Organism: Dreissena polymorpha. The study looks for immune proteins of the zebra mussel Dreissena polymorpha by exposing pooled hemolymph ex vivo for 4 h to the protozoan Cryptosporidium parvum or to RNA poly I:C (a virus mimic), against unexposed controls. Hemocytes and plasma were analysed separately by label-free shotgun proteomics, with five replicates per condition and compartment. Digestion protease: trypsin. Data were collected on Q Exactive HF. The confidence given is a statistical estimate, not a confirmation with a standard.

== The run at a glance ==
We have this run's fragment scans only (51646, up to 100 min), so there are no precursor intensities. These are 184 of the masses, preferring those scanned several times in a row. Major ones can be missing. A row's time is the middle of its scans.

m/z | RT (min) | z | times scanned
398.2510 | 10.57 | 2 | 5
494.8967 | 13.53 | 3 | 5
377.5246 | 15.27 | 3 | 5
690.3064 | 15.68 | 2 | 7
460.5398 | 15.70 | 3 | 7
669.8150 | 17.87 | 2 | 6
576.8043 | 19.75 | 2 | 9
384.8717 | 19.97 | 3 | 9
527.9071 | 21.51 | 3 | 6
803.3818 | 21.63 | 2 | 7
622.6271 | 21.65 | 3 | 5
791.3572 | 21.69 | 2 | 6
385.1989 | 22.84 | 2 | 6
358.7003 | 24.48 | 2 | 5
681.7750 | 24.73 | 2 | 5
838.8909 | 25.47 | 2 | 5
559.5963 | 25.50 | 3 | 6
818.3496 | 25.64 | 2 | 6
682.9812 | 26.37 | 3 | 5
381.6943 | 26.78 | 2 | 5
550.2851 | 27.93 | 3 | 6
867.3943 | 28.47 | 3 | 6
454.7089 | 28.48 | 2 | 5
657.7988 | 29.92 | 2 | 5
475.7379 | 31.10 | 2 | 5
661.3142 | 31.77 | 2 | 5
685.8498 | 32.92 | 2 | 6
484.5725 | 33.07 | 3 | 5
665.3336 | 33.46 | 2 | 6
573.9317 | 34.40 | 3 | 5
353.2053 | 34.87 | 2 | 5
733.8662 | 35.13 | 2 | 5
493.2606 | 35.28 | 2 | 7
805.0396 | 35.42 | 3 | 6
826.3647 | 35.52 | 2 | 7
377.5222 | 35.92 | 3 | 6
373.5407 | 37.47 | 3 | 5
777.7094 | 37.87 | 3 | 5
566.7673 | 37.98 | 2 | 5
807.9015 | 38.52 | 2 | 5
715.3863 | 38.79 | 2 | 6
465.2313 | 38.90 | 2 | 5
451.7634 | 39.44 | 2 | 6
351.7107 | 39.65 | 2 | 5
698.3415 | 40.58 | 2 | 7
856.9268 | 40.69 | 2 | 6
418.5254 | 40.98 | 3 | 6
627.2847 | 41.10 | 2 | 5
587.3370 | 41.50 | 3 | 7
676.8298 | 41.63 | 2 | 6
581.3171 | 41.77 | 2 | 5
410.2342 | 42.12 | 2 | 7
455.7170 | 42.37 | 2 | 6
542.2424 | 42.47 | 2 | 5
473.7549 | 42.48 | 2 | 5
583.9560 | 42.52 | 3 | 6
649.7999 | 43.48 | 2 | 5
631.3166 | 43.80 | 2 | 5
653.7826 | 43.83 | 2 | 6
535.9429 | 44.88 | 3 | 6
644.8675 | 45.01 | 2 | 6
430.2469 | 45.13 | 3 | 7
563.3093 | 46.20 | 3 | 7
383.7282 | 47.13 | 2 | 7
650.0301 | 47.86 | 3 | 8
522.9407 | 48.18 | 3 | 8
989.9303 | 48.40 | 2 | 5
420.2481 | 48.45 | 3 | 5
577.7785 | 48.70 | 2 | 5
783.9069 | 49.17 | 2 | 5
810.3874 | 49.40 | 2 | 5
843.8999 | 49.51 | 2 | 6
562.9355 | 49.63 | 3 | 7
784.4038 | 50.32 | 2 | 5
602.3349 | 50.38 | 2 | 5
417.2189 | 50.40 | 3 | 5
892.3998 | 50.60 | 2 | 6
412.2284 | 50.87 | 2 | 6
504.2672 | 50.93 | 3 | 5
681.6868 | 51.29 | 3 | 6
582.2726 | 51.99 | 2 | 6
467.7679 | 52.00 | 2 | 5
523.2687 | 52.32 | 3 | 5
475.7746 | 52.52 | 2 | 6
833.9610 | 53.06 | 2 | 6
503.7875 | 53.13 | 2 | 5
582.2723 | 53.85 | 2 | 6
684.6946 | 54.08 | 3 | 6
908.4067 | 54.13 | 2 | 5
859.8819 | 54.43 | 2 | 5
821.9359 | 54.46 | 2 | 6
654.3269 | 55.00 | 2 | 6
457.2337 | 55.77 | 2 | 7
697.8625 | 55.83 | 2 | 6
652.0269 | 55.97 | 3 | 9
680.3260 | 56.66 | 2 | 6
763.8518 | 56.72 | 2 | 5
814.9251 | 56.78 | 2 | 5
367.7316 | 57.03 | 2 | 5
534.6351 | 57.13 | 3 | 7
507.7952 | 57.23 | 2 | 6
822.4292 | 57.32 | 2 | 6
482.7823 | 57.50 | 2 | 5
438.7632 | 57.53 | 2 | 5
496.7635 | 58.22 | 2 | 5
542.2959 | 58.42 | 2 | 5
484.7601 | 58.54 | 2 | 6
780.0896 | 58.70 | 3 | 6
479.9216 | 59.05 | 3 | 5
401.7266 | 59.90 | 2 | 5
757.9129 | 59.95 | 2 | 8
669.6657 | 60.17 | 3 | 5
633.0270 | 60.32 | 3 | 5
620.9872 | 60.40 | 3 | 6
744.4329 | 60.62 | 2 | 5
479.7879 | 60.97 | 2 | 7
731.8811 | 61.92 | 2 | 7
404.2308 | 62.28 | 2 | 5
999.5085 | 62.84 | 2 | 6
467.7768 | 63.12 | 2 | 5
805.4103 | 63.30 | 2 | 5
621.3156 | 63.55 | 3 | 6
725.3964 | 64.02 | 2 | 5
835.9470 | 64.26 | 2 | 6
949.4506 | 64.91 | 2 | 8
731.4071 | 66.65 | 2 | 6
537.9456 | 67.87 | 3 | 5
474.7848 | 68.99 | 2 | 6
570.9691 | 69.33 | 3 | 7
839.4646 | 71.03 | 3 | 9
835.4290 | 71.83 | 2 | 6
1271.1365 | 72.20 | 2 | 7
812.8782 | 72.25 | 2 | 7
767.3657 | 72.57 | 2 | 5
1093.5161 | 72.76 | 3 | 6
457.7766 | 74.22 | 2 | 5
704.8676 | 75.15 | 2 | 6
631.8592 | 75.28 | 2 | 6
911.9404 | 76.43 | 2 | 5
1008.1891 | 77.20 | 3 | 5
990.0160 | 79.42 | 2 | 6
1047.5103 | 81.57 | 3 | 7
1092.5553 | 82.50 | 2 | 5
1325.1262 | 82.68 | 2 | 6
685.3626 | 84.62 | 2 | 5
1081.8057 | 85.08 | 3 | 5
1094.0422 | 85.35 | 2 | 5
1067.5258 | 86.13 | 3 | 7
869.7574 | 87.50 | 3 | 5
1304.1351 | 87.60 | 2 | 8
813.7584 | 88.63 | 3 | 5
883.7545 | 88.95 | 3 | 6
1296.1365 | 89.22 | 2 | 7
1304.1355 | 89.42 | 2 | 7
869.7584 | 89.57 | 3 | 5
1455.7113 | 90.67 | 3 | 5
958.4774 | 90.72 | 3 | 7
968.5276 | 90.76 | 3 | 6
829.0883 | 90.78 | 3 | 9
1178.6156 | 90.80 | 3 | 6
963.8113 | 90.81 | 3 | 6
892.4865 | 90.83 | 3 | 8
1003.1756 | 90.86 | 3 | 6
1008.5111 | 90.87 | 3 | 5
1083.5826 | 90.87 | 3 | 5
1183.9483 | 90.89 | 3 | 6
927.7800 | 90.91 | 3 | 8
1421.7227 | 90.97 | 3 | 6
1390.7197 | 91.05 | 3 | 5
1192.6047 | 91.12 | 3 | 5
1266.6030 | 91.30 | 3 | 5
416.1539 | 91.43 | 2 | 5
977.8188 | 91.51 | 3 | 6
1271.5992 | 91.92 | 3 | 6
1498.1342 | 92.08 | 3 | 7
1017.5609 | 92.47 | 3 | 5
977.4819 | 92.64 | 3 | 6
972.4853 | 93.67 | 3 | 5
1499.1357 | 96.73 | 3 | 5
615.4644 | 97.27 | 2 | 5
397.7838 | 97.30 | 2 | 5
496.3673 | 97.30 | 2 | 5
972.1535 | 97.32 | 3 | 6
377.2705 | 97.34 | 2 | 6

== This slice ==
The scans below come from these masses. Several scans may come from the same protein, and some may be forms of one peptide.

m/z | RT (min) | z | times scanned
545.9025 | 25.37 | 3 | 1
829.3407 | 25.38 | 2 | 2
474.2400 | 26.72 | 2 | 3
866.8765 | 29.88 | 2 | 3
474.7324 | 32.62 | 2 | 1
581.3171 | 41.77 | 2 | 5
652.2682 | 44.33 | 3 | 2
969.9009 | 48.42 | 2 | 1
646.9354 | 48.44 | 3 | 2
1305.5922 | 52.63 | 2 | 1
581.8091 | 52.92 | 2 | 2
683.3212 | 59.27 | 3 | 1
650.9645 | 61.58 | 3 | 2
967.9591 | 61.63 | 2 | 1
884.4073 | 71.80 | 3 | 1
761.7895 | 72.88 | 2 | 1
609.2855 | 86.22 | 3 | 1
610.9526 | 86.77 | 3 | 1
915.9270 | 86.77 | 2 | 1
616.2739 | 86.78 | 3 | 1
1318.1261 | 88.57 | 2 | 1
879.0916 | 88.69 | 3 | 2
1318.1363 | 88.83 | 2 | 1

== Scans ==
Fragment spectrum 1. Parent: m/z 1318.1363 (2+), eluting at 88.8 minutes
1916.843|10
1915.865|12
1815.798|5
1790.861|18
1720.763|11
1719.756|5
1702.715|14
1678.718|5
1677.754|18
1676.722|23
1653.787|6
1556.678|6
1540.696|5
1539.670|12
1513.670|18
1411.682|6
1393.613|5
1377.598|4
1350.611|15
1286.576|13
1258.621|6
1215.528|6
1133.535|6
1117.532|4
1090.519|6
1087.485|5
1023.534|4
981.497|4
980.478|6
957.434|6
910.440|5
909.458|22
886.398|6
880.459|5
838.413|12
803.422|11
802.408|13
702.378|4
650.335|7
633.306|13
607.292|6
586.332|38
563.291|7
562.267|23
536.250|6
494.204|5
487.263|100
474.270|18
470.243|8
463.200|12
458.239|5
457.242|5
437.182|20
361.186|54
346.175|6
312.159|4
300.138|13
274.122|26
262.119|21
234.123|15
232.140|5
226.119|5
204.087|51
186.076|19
Sequence: NFVLLDTLYYMEC(cam)K(carb)TDVPNTR (40%); other (60%)
Fragment matches: 234.12 a2 | 262.12 b2 | 361.19 b3 | 457.24 b4-17 | 470.24 y4-17 | 474.27 b4 | 487.26 y4 | 586.33 y5 | 702.38 b6 | 802.41 y7 | 803.42 b7 | 1133.54 y9 | 1393.61 y11 | 1539.67 y12-17 | 1556.68 y12 | 1702.72 y13-17 | 1719.76 y13 | 1815.80 y14-17 | 1915.87 y15-18 | 1916.84 y15-17

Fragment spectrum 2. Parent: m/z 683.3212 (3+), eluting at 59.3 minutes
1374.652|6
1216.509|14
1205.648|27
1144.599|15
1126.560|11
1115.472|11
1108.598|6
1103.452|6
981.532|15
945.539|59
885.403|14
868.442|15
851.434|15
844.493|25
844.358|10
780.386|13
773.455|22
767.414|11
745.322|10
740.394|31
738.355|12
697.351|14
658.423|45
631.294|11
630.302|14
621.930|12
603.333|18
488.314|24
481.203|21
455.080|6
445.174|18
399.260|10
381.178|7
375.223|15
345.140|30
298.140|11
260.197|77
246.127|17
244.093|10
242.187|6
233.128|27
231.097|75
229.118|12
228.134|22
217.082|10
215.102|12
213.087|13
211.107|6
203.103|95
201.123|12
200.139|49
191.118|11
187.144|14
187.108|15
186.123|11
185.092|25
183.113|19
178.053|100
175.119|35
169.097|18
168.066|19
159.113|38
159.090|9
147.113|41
Sequence: TENLDTN(deam)DYLQHDIDLK (95%)
Fragment matches: 147.11 y1 | 203.10 a2 | 213.09 b2-18 | 231.10 b2 | 242.19 y2-18 | 260.20 y2 | 345.14 b3 | 375.22 y3 | 481.20 int(HDID) | 603.33 y5 | 738.36 y12(2+) | 740.39 y6 | 981.53 y8 | 1144.60 y9 | 1374.65 y11

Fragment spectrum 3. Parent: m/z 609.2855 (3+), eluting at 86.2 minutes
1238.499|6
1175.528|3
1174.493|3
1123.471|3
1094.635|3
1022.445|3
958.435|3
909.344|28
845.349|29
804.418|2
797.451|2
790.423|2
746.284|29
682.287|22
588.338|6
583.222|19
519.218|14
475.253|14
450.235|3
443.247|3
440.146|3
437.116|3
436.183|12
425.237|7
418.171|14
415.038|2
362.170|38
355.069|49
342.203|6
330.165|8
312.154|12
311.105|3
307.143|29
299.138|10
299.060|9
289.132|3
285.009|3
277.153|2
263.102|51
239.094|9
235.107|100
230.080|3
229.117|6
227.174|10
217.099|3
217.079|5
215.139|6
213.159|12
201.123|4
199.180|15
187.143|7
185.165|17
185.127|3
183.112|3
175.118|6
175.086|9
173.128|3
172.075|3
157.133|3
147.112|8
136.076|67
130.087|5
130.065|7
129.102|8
Sequence: DFVLLDTLYYM(ox)EC(cam)K (99%)
Fragment matches: 129.10 y1-18 | 130.09 y1-17 | 136.08 Y immonium | 147.11 y1 | 185.17 int(VL-28) | 187.14 int(TL-28) | 199.18 int(LL-28) | 201.12 int(LD-28) | 213.16 int(VL) | 215.14 int(TL) | 227.17 int(LL) | 229.12 int(LD) | 235.11 a2 | 263.10 b2 | 277.15 int(LY) | 289.13 y2-18 | 307.14 y2 | 311.11 int(YM(ox)) | 312.15 int(LDT-18) | 330.17 int(LDT) | 342.20 int(LLD) | 362.17 b3 | 418.17 y3-18 | 436.18 y3 | 437.12 int(M(ox)EC(cam)) | 440.15 int(YM(ox)E) | 443.25 int(LLDT) | 475.25 b4 | 519.22 y4-64 | 583.22 y4 | 588.34 b5 | 682.29 y5-64 | 746.28 y5 | 804.42 b7 | 845.35 y6-64 | 909.34 y6 | 958.44 y7-64 | 1022.45 y7 | 1123.47 y8 | 1238.50 y9

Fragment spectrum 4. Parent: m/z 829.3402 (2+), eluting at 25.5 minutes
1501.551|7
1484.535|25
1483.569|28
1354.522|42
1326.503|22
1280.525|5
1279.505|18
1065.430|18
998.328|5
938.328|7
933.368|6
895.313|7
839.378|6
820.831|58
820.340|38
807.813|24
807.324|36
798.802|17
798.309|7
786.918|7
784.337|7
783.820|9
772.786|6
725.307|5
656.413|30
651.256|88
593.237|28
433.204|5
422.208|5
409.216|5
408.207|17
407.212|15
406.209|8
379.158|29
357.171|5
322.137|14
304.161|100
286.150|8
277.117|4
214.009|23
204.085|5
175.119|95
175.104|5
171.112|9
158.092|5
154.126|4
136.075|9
Sequence: IGADSTSAPNEC(cam)EER, carrying a sodium ion in place of a proton (+21.982 Da) at an undetermined site (90%)
Fragment matches: 158.09 y1-17 | 171.11 b2 | 175.12 y1 | 286.15 y2-18 | 304.16 y2 | 379.16 b4 | 433.20 y3 | 593.24 y4 | 725.31 b8 | 772.79 y14(2+) | 820.34 precursor-18(2+) | 820.83 precursor-17(2+) | 933.37 y7 | 1065.43 b11 | 1279.51 y11 | 1354.52 b13 | 1483.57 b14

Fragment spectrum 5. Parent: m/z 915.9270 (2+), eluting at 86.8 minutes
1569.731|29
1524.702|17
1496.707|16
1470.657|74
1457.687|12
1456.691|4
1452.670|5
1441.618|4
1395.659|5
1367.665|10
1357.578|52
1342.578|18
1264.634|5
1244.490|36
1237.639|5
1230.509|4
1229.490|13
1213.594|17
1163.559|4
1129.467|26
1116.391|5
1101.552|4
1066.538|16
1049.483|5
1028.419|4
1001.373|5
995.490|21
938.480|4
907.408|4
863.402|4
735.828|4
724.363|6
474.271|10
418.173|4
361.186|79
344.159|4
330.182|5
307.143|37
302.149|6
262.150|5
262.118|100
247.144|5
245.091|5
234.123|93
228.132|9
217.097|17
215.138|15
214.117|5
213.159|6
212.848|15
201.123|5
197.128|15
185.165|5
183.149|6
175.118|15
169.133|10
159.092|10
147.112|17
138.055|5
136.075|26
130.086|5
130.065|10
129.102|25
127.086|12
Sequence: NFVLLDTLYYMEC(cam)K with a sodium ion in place of a proton (+21.982 Da) (unlocalised) (90%)
Fragment matches: 129.10 y1-18 | 130.09 y1-17 | 136.08 Y immonium | 147.11 y1 | 185.17 int(VL-28) | 197.13 int(TL-18) | 213.16 int(VL) | 215.14 int(TL) | 234.12 a2 | 245.09 b2-17 | 247.14 int(FV) | 262.12 b2 | 307.14 y2 | 344.16 b3-17 | 361.19 b3 | 418.17 y3-18 | 474.27 b4 | 724.36 b6 | 735.83 y11(2+) | 907.41 precursor-17(2+) | 1101.55 b9 | 1244.49 y9 | 1264.63 b10 | 1357.58 y10 | 1367.67 a11 | 1395.66 b11 | 1470.66 y11 | 1496.71 a12 | 1524.70 b12 | 1569.73 y12

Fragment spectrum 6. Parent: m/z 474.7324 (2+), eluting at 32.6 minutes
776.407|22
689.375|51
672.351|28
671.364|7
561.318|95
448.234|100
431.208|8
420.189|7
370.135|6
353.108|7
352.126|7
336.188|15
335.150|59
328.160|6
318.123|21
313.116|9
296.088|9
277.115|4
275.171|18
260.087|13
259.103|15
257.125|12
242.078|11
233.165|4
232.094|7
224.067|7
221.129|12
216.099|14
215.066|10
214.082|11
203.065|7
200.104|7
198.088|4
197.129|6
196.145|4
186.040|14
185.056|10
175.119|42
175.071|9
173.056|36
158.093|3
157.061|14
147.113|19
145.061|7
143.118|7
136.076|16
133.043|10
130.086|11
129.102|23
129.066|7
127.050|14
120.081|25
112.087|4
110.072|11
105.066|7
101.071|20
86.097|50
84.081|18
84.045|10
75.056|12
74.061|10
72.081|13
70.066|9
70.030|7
Sequence: GN(deam)SQLLC(cam)R (98%)
Fragment matches: 84.05 Q-17 immonium | 86.10 L/I immonium | 101.07 Q immonium | 112.09 R-17 immonium | 133.04 C(cam) immonium | 145.06 a2 | 158.09 y1-17 | 173.06 b2 | 175.07 int(N(deam)S-28) | 175.12 y1 | 185.06 int(N(deam)S-18) | 198.09 int(SQ-18) | 203.07 int(N(deam)S) | 216.10 int(SQ) | 232.09 a3 | 242.08 b3-18 | 260.09 b3 | 318.12 y2-17 | 335.15 y2 | 370.14 b4-18 | 431.21 y3-17 | 448.23 y3 | 561.32 y4 | 672.35 y5-17 | 689.38 y5 | 776.41 y6

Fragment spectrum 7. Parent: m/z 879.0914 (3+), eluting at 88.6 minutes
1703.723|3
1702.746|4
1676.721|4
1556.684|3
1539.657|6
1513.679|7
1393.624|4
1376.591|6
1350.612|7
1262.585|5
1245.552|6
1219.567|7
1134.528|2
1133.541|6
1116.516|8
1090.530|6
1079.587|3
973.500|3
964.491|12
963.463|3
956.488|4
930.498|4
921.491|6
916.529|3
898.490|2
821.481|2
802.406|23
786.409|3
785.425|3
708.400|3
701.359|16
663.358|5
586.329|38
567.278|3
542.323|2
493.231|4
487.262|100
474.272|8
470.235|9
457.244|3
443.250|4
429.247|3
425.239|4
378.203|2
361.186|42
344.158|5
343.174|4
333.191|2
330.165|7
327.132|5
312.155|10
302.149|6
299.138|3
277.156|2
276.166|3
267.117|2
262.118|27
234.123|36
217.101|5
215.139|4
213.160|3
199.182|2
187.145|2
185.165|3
Compared with scan 5, the neutral mass is about 804.41 Da heavier. Recurring here: scan 5's b2, b3 and b4.
Sequence: NFVLLDTLYYMEC(cam)K(carb)TDVPNTR (90%)
Fragment matches: 185.17 int(VL-28) | 187.15 int(TL-28) | 213.16 int(VL) | 215.14 int(TL) | 234.12 a2 | 262.12 b2 | 276.17 y2 | 277.16 int(LY) | 299.14 int(YY-28) | 312.16 int(DVP) | 327.13 int(YY) | 330.17 int(LDT) | 333.19 a3 | 343.17 b3-18 | 344.16 b3-17 | 361.19 b3 | 378.20 int(TLY) | 443.25 int(LLDT) | 457.24 b4-17 | 470.24 y4-17 | 474.27 b4 | 487.26 y4 | 493.23 int(DTLY) | 567.28 y9(2+) | 586.33 y5 | 701.36 y6 | 785.43 b7-18 | 786.41 b7-17 | 802.41 y7 | 898.49 b8-18 | 916.53 b8 | 956.49 y8-17 | 973.50 y8 | 1079.59 b9 | 1116.52 y9-17 | 1133.54 y9 | 1245.55 y10-17 | 1262.59 y10 | 1376.59 y11-17 | 1393.62 y11 | 1539.66 y12-17 | 1556.68 y12 | 1702.75 y13-17

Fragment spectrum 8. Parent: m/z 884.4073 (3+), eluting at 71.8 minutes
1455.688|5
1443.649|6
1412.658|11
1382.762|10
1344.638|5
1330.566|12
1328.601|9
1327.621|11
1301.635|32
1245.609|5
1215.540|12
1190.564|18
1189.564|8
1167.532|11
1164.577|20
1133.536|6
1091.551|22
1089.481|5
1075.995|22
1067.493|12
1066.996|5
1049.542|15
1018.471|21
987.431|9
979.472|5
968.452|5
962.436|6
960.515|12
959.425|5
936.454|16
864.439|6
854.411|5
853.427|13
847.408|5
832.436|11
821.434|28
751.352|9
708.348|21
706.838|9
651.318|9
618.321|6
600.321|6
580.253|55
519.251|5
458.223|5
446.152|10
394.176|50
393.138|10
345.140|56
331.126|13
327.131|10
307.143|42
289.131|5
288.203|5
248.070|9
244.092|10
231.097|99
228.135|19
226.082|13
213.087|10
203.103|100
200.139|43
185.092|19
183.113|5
Sequence: not identified

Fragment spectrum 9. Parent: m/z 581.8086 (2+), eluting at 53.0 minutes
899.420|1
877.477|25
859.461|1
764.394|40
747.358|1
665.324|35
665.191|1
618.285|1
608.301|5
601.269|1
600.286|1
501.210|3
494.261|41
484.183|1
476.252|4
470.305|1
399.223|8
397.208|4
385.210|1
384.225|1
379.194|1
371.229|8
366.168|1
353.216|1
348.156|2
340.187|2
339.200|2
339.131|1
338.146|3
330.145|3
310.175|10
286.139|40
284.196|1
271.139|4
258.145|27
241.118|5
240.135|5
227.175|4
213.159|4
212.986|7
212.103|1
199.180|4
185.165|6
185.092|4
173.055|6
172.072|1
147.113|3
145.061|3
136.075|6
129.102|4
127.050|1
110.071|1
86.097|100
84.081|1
Sequence: N(deam)GIIVGNPSYK (98%)
Fragment matches: 84.08 K-17 immonium | 86.10 L/I immonium | 129.10 y1-18 | 136.08 Y immonium | 145.06 a2 | 147.11 y1 | 172.07 int(GN) | 173.06 b2 | 185.09 int(PS) | 185.17 int(IV-28) | 199.18 int(II-28) | 212.10 int(NP) | 213.16 int(IV) | 227.18 int(II) | 258.15 a3 | 271.14 int(VGN) | 284.20 int(GII) | 286.14 b3 | 310.18 y2 | 330.15 int(PSY-18) | 348.16 int(PSY) | 371.23 a4 | 379.19 y3-18 | 384.23 int(IVGN) | 397.21 y3 | 399.22 b4 | 476.25 y4-18 | 494.26 y4 | 608.30 y5 | 665.32 y6 | 764.39 y7 | 859.46 y8-18 | 877.48 y8

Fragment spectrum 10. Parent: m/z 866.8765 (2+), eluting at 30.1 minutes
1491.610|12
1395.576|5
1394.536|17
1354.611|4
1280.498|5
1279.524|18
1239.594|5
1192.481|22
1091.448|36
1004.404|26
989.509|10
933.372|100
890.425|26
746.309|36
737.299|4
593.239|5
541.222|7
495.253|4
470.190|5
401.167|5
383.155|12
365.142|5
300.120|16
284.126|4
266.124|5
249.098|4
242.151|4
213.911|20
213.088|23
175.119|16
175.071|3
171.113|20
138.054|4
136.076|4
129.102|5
Sequence: IGAPDSTSAPNEC(cam)EER (99%)
Fragment matches: 171.11 b2 | 175.12 y1 | 213.09 int(PD) | 242.15 b3 | 284.13 int(APD) | 300.12 int(PDS) | 401.17 int(PDST) | 593.24 y4 | 737.30 y13-18(2+) | 746.31 y13(2+) | 933.37 y7 | 1004.40 y8 | 1091.45 y9 | 1192.48 y10 | 1279.52 y11 | 1394.54 y12 | 1491.61 y13

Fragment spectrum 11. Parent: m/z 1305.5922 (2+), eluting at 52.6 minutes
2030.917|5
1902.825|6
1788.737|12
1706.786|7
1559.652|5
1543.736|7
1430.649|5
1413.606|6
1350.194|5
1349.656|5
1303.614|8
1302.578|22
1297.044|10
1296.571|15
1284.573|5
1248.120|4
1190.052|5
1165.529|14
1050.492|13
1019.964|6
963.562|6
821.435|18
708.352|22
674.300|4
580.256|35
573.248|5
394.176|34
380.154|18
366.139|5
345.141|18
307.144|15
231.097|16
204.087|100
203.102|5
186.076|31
Sequence: TENLDTNDYLQ(deam)HDIDLKWSC(cam)K via the M+1 peak (45%); TENLDTN(deam)DYLQHDIDLKWSC(cam)K via the M+1 peak (45%)
Fragment matches for the leading candidate: 203.10 a2 | 231.10 b2 | 307.14 y2 | 345.14 b3 | 394.18 y3 | 573.25 b5 | 580.26 y4 | 674.30 b6 | 708.35 y5 | 821.44 y6 | 1190.05 y19(2+) | 1296.57 precursor-17(2+)

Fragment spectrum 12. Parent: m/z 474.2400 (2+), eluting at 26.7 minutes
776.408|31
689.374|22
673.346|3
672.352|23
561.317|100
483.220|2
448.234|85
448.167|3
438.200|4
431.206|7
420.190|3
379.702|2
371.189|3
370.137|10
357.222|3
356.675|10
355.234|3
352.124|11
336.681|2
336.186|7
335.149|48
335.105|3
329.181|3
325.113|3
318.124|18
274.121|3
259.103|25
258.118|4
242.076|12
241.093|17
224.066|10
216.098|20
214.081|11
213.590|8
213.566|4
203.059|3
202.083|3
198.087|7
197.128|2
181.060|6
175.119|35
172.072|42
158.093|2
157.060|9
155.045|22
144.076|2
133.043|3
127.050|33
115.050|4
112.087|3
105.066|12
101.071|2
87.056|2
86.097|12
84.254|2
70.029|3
Relative to scan 6, this peptide measures about 0.98 Da lighter. The peaks in common include that scan's y1, y2, y3, y4, y5 and y6. Moved by the same mass: that scan's b2 to 172.07, b3 to 259.10.
Sequence: GNSQLLC(cam)R (99%)
Fragment matches: 86.10 L/I immonium | 87.06 N immonium | 101.07 Q immonium | 112.09 R-17 immonium | 133.04 C(cam) immonium | 144.08 a2 | 155.05 b2-17 | 158.09 y1-17 | 172.07 b2 | 175.12 y1 | 198.09 int(SQ-18) | 202.08 int(NS) | 216.10 int(SQ) | 241.09 b3-18 | 242.08 b3-17 | 259.10 b3 | 274.12 int(LC(cam)) | 318.12 y2-17 | 329.18 int(SQL) | 335.15 y2 | 336.68 y5-17(2+) | 355.23 int(QLL) | 370.14 b4-17 | 379.70 y6-18(2+) | 431.21 y3-17 | 448.23 y3 | 483.22 b5-17 | 561.32 y4 | 672.35 y5-17 | 689.37 y5 | 776.41 y6

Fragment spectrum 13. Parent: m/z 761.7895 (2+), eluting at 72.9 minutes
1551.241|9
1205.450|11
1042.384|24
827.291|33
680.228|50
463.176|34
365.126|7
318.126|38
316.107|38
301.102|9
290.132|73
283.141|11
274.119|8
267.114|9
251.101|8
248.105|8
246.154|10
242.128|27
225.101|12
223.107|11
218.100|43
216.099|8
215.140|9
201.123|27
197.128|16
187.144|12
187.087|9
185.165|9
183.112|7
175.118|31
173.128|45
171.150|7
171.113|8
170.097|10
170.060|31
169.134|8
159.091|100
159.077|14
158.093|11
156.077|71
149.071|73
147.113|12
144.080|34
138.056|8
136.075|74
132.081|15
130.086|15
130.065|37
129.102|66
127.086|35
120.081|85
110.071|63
Sequence: WMYSQFGC(cam)FC(cam)H (99%)
Fragment matches: 110.07 H immonium | 120.08 F immonium | 136.08 Y immonium | 156.08 y1 | 159.09 W immonium | 216.10 int(SQ) | 223.11 int(YS-28) | 251.10 int(YS) | 290.13 a2 | 316.11 y2 | 318.13 b2 | 365.13 int(FGC(cam)) | 463.18 y3 | 680.23 y5 | 827.29 y6 | 1042.38 y8 | 1205.45 y9

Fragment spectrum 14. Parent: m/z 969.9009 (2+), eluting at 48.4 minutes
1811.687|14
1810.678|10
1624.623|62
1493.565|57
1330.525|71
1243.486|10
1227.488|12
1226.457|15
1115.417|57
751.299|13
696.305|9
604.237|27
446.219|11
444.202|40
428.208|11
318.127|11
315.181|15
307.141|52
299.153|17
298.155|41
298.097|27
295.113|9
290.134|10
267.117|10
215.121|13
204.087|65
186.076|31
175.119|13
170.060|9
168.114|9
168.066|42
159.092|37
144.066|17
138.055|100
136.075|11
Sequence: KWMYSQFGC(cam)FC(cam)HC(cam)K (99%)
Fragment matches: 136.08 Y immonium | 159.09 W immonium | 267.12 int(MY-28) | 290.13 int(WM-28) | 295.11 int(MY) | 298.10 int(C(cam)H) | 298.16 b2-17 | 307.14 y2 | 315.18 b2 | 318.13 int(WM) | 428.21 b3-18 | 444.20 y3 | 446.22 b3 | 604.24 y4 | 696.31 b5 | 751.30 y5 | 1115.42 y8 | 1226.46 y9-17 | 1243.49 y9 | 1330.53 y10 | 1493.57 y11 | 1624.62 y12 | 1810.68 y13 | 1811.69 y13 iso1

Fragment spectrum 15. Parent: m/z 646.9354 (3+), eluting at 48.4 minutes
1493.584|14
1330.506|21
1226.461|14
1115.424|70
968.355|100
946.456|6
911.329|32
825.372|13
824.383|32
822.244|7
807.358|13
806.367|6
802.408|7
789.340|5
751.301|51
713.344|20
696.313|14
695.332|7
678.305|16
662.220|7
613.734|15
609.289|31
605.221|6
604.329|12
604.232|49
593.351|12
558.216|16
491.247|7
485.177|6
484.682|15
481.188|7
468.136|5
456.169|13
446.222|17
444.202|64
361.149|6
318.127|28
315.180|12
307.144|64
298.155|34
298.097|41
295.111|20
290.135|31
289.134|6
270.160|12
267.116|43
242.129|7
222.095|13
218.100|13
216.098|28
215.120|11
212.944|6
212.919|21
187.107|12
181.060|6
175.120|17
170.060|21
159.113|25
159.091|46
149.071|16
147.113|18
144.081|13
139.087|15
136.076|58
Same neutral mass as scan 14, in a different charge state and at about the same time. Recurring here: scan 14's b5, y2, y3, y4, y5, y8, y10 and y11.
Sequence: KWMYSQFGC(cam)FC(cam)HC(cam)K (99%)
Fragment matches: 136.08 Y immonium | 147.11 y1 | 159.09 W immonium | 216.10 int(SQ) | 267.12 int(MY-28) | 289.13 y2-18 | 290.14 int(WM-28) | 295.11 int(MY) | 298.10 int(C(cam)H) | 298.16 b2-17 | 307.14 y2 | 315.18 b2 | 318.13 int(WM) | 444.20 y3 | 446.22 b3 | 456.17 y6(2+) | 468.14 int(C(cam)FC(cam)) | 481.19 int(WMY) | 484.68 y7(2+) | 558.22 y8(2+) | 604.23 y4 | 609.29 b4 | 613.73 y9-17(2+) | 678.31 b5-18 | 696.31 b5 | 751.30 y5 | 806.37 b6-18 | 807.36 b6-17 | 824.38 b6 | 911.33 y6 | 968.36 y7 | 1115.42 y8 | 1226.46 y9-17 | 1330.51 y10 | 1493.58 y11

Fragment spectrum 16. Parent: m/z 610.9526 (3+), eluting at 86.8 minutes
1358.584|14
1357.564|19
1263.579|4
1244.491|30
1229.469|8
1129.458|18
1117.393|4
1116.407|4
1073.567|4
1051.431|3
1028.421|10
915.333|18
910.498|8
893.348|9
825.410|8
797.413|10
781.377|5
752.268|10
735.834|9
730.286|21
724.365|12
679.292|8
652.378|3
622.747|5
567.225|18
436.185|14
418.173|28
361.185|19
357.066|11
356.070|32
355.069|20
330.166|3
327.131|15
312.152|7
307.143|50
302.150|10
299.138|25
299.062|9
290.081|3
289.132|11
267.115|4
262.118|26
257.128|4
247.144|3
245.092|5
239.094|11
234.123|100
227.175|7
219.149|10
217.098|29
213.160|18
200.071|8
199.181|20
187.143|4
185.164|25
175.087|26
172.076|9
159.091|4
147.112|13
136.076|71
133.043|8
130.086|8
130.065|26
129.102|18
Same neutral mass as scan 5, in a different charge state and at about the same time. Recurring here: that scan's b2, b3, b6, y1, y2, y9, y10 and y11(2+).
Sequence: NFVLLDTLYYMEC(cam)K plus a sodium ion in place of a proton (+21.982 Da), site not determined (90%)
Fragment matches: 129.10 y1-18 | 130.09 y1-17 | 133.04 C(cam) immonium | 136.08 Y immonium | 147.11 y1 | 185.16 int(VL-28) | 199.18 int(LL-28) | 213.16 int(VL) | 219.15 int(FV-28) | 227.18 int(LL) | 234.12 a2 | 245.09 b2-17 | 247.14 int(FV) | 262.12 b2 | 289.13 y2-18 | 290.08 int(EC(cam)) | 299.14 int(YY-28) | 307.14 y2 | 327.13 int(YY) | 361.19 b3 | 418.17 y3-18 | 436.19 y3 | 567.23 y4 | 622.75 y9(2+) | 679.29 y10(2+) | 724.37 b6 | 730.29 y5 | 735.83 y11(2+) | 797.41 a7 | 825.41 b7 | 893.35 y6 | 1244.49 y9 | 1357.56 y10

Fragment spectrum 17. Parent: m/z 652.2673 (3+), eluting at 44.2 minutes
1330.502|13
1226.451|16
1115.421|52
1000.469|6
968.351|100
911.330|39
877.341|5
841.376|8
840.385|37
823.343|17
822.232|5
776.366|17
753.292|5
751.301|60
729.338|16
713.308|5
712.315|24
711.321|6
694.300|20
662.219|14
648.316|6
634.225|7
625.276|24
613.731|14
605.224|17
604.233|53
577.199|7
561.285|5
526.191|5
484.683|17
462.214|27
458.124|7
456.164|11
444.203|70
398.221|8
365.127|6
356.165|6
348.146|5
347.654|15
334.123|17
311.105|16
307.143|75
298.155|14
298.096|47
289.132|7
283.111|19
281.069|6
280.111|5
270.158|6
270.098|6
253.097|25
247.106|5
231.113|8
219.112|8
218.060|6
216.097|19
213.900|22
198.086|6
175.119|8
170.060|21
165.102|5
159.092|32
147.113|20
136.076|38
Compared with scan 14, the neutral mass is about 15.99 Da heavier. The peaks in common include scan 14's y2, y3, y4, y5, y8 and y10. Shifted by that mass: scan 14's b3 to 462.21.
Sequence: KWM(ox)YSQFGC(cam)FC(cam)HC(cam)K (99%)
Fragment matches: 136.08 Y immonium | 147.11 y1 | 159.09 W immonium | 198.09 int(SQ-18) | 216.10 int(SQ) | 218.06 int(GC(cam)) | 283.11 int(M(ox)Y-28) | 289.13 y2-18 | 298.10 int(C(cam)H) | 298.16 b2-17 | 307.14 y2 | 311.11 int(M(ox)Y) | 334.12 int(WM(ox)) | 347.65 b5-18(2+) | 348.15 b5-17(2+) | 365.13 int(FGC(cam)) | 398.22 b3-64 | 444.20 y3 | 456.16 y6(2+) | 458.12 int(C(cam)HC(cam)) | 462.21 b3 | 484.68 y7(2+) | 561.29 b4-64 | 604.23 y4 | 613.73 y9-17(2+) | 625.28 b4 | 648.32 b5-64 | 694.30 b5-18 | 712.32 b5 | 751.30 y5 | 823.34 b6-17 | 911.33 y6 | 968.35 y7 | 1115.42 y8 | 1226.45 y9-17 | 1330.50 y10

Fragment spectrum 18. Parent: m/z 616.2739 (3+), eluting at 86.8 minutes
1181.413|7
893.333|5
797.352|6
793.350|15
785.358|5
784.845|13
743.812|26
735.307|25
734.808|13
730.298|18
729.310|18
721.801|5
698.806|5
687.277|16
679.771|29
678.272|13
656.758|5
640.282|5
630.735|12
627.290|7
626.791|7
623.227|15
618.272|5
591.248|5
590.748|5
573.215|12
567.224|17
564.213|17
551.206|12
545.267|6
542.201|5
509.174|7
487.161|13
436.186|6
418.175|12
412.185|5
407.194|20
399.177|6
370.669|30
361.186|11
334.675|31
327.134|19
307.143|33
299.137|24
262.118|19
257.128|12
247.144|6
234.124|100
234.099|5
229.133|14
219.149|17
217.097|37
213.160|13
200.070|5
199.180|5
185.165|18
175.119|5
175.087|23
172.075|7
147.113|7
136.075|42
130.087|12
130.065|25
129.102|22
Against scan 5, the neutral mass is about 15.96 Da heavier. Recurring here: scan 5's b2, b3, y1 and y2. Moved by the same mass, divided by the ion's charge: that scan's y11(2+) to 743.81.
Sequence: NFVLLDTLYYMEC(cam)K with a calcium ion in place of two protons (+37.947 Da) (unlocalised) (90%)
Fragment matches: 129.10 y1-18 | 130.09 y1-17 | 136.08 Y immonium | 147.11 y1 | 185.17 int(VL-28) | 213.16 int(VL) | 219.15 int(FV-28) | 234.12 a2 | 247.14 int(FV) | 262.12 b2 | 299.14 int(YY-28) | 307.14 y2 | 327.13 int(YY) | 361.19 b3 | 418.18 y3-18 | 436.19 y3 | 567.22 y4 | 630.74 y9(2+) | 678.27 y10-18(2+) | 687.28 y10(2+) | 730.30 y5 | 734.81 y11-18(2+) | 735.31 y11-17(2+) | 743.81 y11(2+) | 784.85 y12-17(2+) | 793.35 y12(2+)

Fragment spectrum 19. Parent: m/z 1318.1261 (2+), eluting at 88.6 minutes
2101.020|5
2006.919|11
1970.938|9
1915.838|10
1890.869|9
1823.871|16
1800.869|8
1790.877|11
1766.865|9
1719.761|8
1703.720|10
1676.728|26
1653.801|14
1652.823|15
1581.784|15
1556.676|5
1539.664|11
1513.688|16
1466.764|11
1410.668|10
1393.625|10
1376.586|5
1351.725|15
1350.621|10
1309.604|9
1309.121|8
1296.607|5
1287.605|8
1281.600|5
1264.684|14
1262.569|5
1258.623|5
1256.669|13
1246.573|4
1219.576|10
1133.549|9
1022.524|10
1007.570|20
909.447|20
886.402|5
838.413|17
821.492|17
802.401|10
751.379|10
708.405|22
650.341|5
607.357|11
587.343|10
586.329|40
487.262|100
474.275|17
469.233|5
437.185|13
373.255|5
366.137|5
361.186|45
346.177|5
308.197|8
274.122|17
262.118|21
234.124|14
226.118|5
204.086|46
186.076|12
The same neutral mass as scan 7, at another charge and at about the same time. The peaks in common include that scan's b4, y4, y5, y7, y9, y10, y11 and y12.
Sequence: NFVLLDTLYYMEC(cam)K(carb)TDVPNTR (75%); other (25%)
Fragment matches: 234.12 a2 | 262.12 b2 | 361.19 b3 | 474.28 b4 | 487.26 y4 | 586.33 y5 | 587.34 b5 | 802.40 y7 | 1133.55 y9 | 1262.57 y10 | 1309.12 precursor-18(2+) | 1309.60 precursor-17(2+) | 1376.59 y11-17 | 1393.63 y11 | 1539.66 y12-17 | 1556.68 y12 | 1719.76 y13 | 1915.84 y15-18

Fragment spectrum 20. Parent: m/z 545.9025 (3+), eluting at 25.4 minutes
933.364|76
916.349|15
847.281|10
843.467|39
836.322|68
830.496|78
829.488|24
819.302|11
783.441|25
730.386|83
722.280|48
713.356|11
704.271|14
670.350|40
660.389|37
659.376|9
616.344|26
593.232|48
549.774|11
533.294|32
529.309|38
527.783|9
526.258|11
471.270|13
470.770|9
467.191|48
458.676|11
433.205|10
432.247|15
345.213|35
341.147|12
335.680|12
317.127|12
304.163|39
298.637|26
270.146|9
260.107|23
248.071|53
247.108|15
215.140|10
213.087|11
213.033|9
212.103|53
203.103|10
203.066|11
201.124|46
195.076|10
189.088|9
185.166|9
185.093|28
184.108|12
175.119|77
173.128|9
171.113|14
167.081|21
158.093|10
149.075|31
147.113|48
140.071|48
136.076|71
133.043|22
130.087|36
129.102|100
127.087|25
Against scan 4, the neutral mass is about 21.98 Da lighter. The peaks in common include that scan's b2, y1, y2, y3 and y4.
Sequence: IGADSTSAPNEC(cam)EER (99%)
Fragment matches: 133.04 C(cam) immonium | 158.09 y1-17 | 171.11 b2 | 175.12 y1 | 304.16 y2 | 341.15 int(PNE) | 433.21 y3 | 458.68 y7-17(2+) | 467.19 y7(2+) | 593.23 y4 | 704.27 y5-18 | 722.28 y5 | 819.30 y6-17 | 836.32 y6 | 916.35 y7-17

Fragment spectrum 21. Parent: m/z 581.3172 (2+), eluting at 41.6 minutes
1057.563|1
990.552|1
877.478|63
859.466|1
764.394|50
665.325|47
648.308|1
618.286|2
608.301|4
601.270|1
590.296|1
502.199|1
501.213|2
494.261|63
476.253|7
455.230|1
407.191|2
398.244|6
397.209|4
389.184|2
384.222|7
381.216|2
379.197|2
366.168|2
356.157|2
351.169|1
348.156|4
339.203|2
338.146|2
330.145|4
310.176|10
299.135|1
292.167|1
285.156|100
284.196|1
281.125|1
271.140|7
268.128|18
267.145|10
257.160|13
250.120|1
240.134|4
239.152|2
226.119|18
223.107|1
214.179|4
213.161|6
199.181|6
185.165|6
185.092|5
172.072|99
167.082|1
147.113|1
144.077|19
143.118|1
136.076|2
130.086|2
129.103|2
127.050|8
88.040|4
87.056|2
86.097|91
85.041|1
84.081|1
Relative to scan 9, the neutral mass is about 0.98 Da lighter. Shared peaks include scan 9's y1, y2, y3, y4, y5, y6, y7 and y8. Moved by the same mass: that scan's b2 to 172.07, b3 to 285.16, b4 to 398.24.
Sequence: NGIIVGNPSYK (99%)
Fragment matches: 84.08 K-17 immonium | 86.10 L/I immonium | 87.06 a1 | 129.10 y1-18 | 130.09 y1-17 | 136.08 Y immonium | 144.08 a2 | 147.11 y1 | 167.08 int(PS-18) | 172.07 b2 | 185.09 int(PS) | 185.17 int(IV-28) | 213.16 int(IV) | 257.16 a3 | 267.15 b3-18 | 268.13 b3-17 | 271.14 int(VGN) | 281.13 int(NPS-18) | 284.20 int(GII) | 285.16 b3 | 292.17 y2-18 | 299.14 int(NPS) | 310.18 y2 | 330.15 int(PSY-18) | 348.16 int(PSY) | 356.16 int(GNPS) | 379.20 y3-18 | 381.22 b4-17 | 384.22 int(IVGN) | 397.21 y3 | 398.24 b4 | 476.25 y4-18 | 494.26 y4 | 590.30 y5-18 | 608.30 y5 | 665.33 y6 | 764.39 y7 | 859.47 y8-18 | 877.48 y8

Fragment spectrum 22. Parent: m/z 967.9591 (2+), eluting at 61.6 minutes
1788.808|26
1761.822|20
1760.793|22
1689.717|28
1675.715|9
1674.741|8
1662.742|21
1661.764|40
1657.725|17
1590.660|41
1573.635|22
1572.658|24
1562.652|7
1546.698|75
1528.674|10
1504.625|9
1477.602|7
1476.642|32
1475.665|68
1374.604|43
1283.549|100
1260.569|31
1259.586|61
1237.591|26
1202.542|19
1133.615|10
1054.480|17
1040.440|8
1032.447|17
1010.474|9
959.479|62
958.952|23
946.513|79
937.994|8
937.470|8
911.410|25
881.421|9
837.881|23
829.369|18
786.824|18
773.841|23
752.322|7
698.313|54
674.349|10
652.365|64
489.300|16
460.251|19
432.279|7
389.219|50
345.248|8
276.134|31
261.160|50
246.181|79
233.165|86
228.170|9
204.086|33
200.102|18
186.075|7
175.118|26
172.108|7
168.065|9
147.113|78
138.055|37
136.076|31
Sequence: IFQATDGGIENDYGSVVK with a sodium ion in place of a proton (+21.982 Da); the site is not settled (90%)
Fragment matches: 136.08 Y immonium | 147.11 y1 | 172.11 int(QA-28) | 200.10 int(QA) | 228.17 y2-18 | 233.17 a2 | 246.18 y2 | 261.16 b2 | 276.13 int(FQ) | 345.25 y3 | 389.22 b3 | 432.28 y4 | 460.25 b4 | 489.30 y5 | 652.37 y6 | 698.31 b6 | 773.84 y15(2+) | 829.37 y16-17(2+) | 837.88 y16(2+) | 881.42 y8 | 911.41 y17(2+) | 958.95 precursor-18(2+) | 1010.47 y9 | 1054.48 b10 | 1237.59 y12 | 1283.55 b12 | 1374.60 y13 | 1475.67 y14 | 1528.67 y15-18 | 1546.70 y15 | 1572.66 b15-18 | 1573.64 b15-17 | 1590.66 b15 | 1657.73 y16-17 | 1674.74 y16 | 1689.72 b16 | 1760.79 a17 | 1788.81 b17

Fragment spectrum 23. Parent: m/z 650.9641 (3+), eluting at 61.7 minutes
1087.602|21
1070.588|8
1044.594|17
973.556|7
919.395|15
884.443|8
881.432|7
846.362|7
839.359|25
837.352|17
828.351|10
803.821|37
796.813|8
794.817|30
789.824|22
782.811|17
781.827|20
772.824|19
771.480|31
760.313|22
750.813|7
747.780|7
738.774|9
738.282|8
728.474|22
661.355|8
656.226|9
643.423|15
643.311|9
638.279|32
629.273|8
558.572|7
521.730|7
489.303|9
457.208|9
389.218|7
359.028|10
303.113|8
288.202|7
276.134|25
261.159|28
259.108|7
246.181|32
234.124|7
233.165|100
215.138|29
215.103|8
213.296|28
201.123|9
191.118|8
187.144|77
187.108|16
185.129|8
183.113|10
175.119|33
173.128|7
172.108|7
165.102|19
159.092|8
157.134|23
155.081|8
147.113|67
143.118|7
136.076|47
Against scan 22, the neutral mass is about 15.97 Da heavier. Shared peaks include scan 22's b2, b3, y1, y2, y5 and y8. Moved by the same mass, divided by the ion's charge: scan 22's y15(2+) to 781.83, y17(2+) to 919.40.
Sequence: IFQATDGGIENDYGSVVK, carrying a calcium ion in place of two protons (+37.947 Da) at an undetermined site (90%)
Fragment matches: 136.08 Y immonium | 147.11 y1 | 173.13 y3(2+) | 233.17 a2 | 246.18 y2 | 261.16 b2 | 389.22 b3 | 489.30 y5 | 629.27 y12-18(2+) | 638.28 y12(2+) | 772.82 y15-18(2+) | 781.83 y15(2+) | 837.35 y16-17(2+) | 881.43 y8 | 919.40 y17(2+)

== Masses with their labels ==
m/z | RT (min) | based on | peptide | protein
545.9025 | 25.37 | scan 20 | IGADSTSAPNEC(cam)EER | Sushi domain-containing protein (A0A9D4J3L5)
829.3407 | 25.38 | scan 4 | IGADSTSAPNEC(cam)EER plus a sodium ion in place of a proton (+21.982 Da), site not determined | Sushi domain-containing protein (A0A9D4J3L5)
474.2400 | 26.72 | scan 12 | GNSQLLC(cam)R | Sushi domain-containing protein (A0A9D4J3L5)
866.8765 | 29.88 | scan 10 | IGAPDSTSAPNEC(cam)EER | a variant or close relative of Sushi domain-containing protein (A0A9D4J3L5)
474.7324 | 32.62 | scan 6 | GN(deam)SQLLC(cam)R | Sushi domain-containing protein (A0A9D4J3L5)
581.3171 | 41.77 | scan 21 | NGIIVGNPSYK | a variant or close relative of Sushi domain-containing protein (A0A9D4J3L5)
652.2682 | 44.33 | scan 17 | KWM(ox)YSQFGC(cam)FC(cam)HC(cam)K | Sushi domain-containing protein (A0A9D4J3L5)
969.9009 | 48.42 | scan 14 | KWMYSQFGC(cam)FC(cam)HC(cam)K | Sushi domain-containing protein (A0A9D4J3L5)
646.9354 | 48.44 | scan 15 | KWMYSQFGC(cam)FC(cam)HC(cam)K | Sushi domain-containing protein (A0A9D4J3L5)
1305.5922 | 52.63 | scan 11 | TENLDTNDYLQ(deam)HDIDLKWSC(cam)K via the M+1 peak (uncertain) | Sushi domain-containing protein (A0A9D4J3L5)
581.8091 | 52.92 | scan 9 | N(deam)GIIVGNPSYK | a variant or close relative of Sushi domain-containing protein (A0A9D4J3L5)
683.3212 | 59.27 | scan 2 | TENLDTN(deam)DYLQHDIDLK | Sushi domain-containing protein (A0A9D4J3L5)
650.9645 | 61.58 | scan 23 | IFQATDGGIENDYGSVVK and a calcium ion in place of two protons (+37.947 Da), position not fixed by the fragments | Sushi domain-containing protein (A0A9D4J3L5)
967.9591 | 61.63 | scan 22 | IFQATDGGIENDYGSVVK with a sodium ion in place of a proton (+21.982 Da) (unlocalised) | Sushi domain-containing protein (A0A9D4J3L5)
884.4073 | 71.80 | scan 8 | unknown | -
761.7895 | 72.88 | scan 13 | WMYSQFGC(cam)FC(cam)H | Sushi domain-containing protein (A0A9D4J3L5)
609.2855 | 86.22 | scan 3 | DFVLLDTLYYM(ox)EC(cam)K | Sushi domain-containing protein (A0A9D4J3L5)
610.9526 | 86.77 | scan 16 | NFVLLDTLYYMEC(cam)K + a sodium ion in place of a proton (+21.982 Da) (site open) | a variant or close relative of Sushi domain-containing protein (A0A9D4J3L5)
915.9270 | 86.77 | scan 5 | NFVLLDTLYYMEC(cam)K, carrying a sodium ion in place of a proton (+21.982 Da) at an undetermined site | a variant or close relative of Sushi domain-containing protein (A0A9D4J3L5)
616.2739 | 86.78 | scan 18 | NFVLLDTLYYMEC(cam)K plus a calcium ion in place of two protons (+37.947 Da), site not determined | a variant or close relative of Sushi domain-containing protein (A0A9D4J3L5)
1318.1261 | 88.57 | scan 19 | NFVLLDTLYYMEC(cam)K(carb)TDVPNTR (uncertain) | a variant or close relative of Sushi domain-containing protein (A0A9D4J3L5), if the peptide is right
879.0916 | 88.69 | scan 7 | NFVLLDTLYYMEC(cam)K(carb)TDVPNTR | a variant or close relative of Sushi domain-containing protein (A0A9D4J3L5)
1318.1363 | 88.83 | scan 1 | NFVLLDTLYYMEC(cam)K(carb)TDVPNTR (only a guess) | a variant or close relative of Sushi domain-containing protein (A0A9D4J3L5), if the peptide is right

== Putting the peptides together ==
- Scans 2, 3, 4, 5, 6, 7, 9, 10, 11, 12, 13, 14, 15, 16, 17, 18, 20, 21, 22 and 23: 12 peptides of Sushi domain-containing protein (DPMN_152131, A0A9D4J3L5) or of its close relatives. Scans 1 and 19 may belong here too.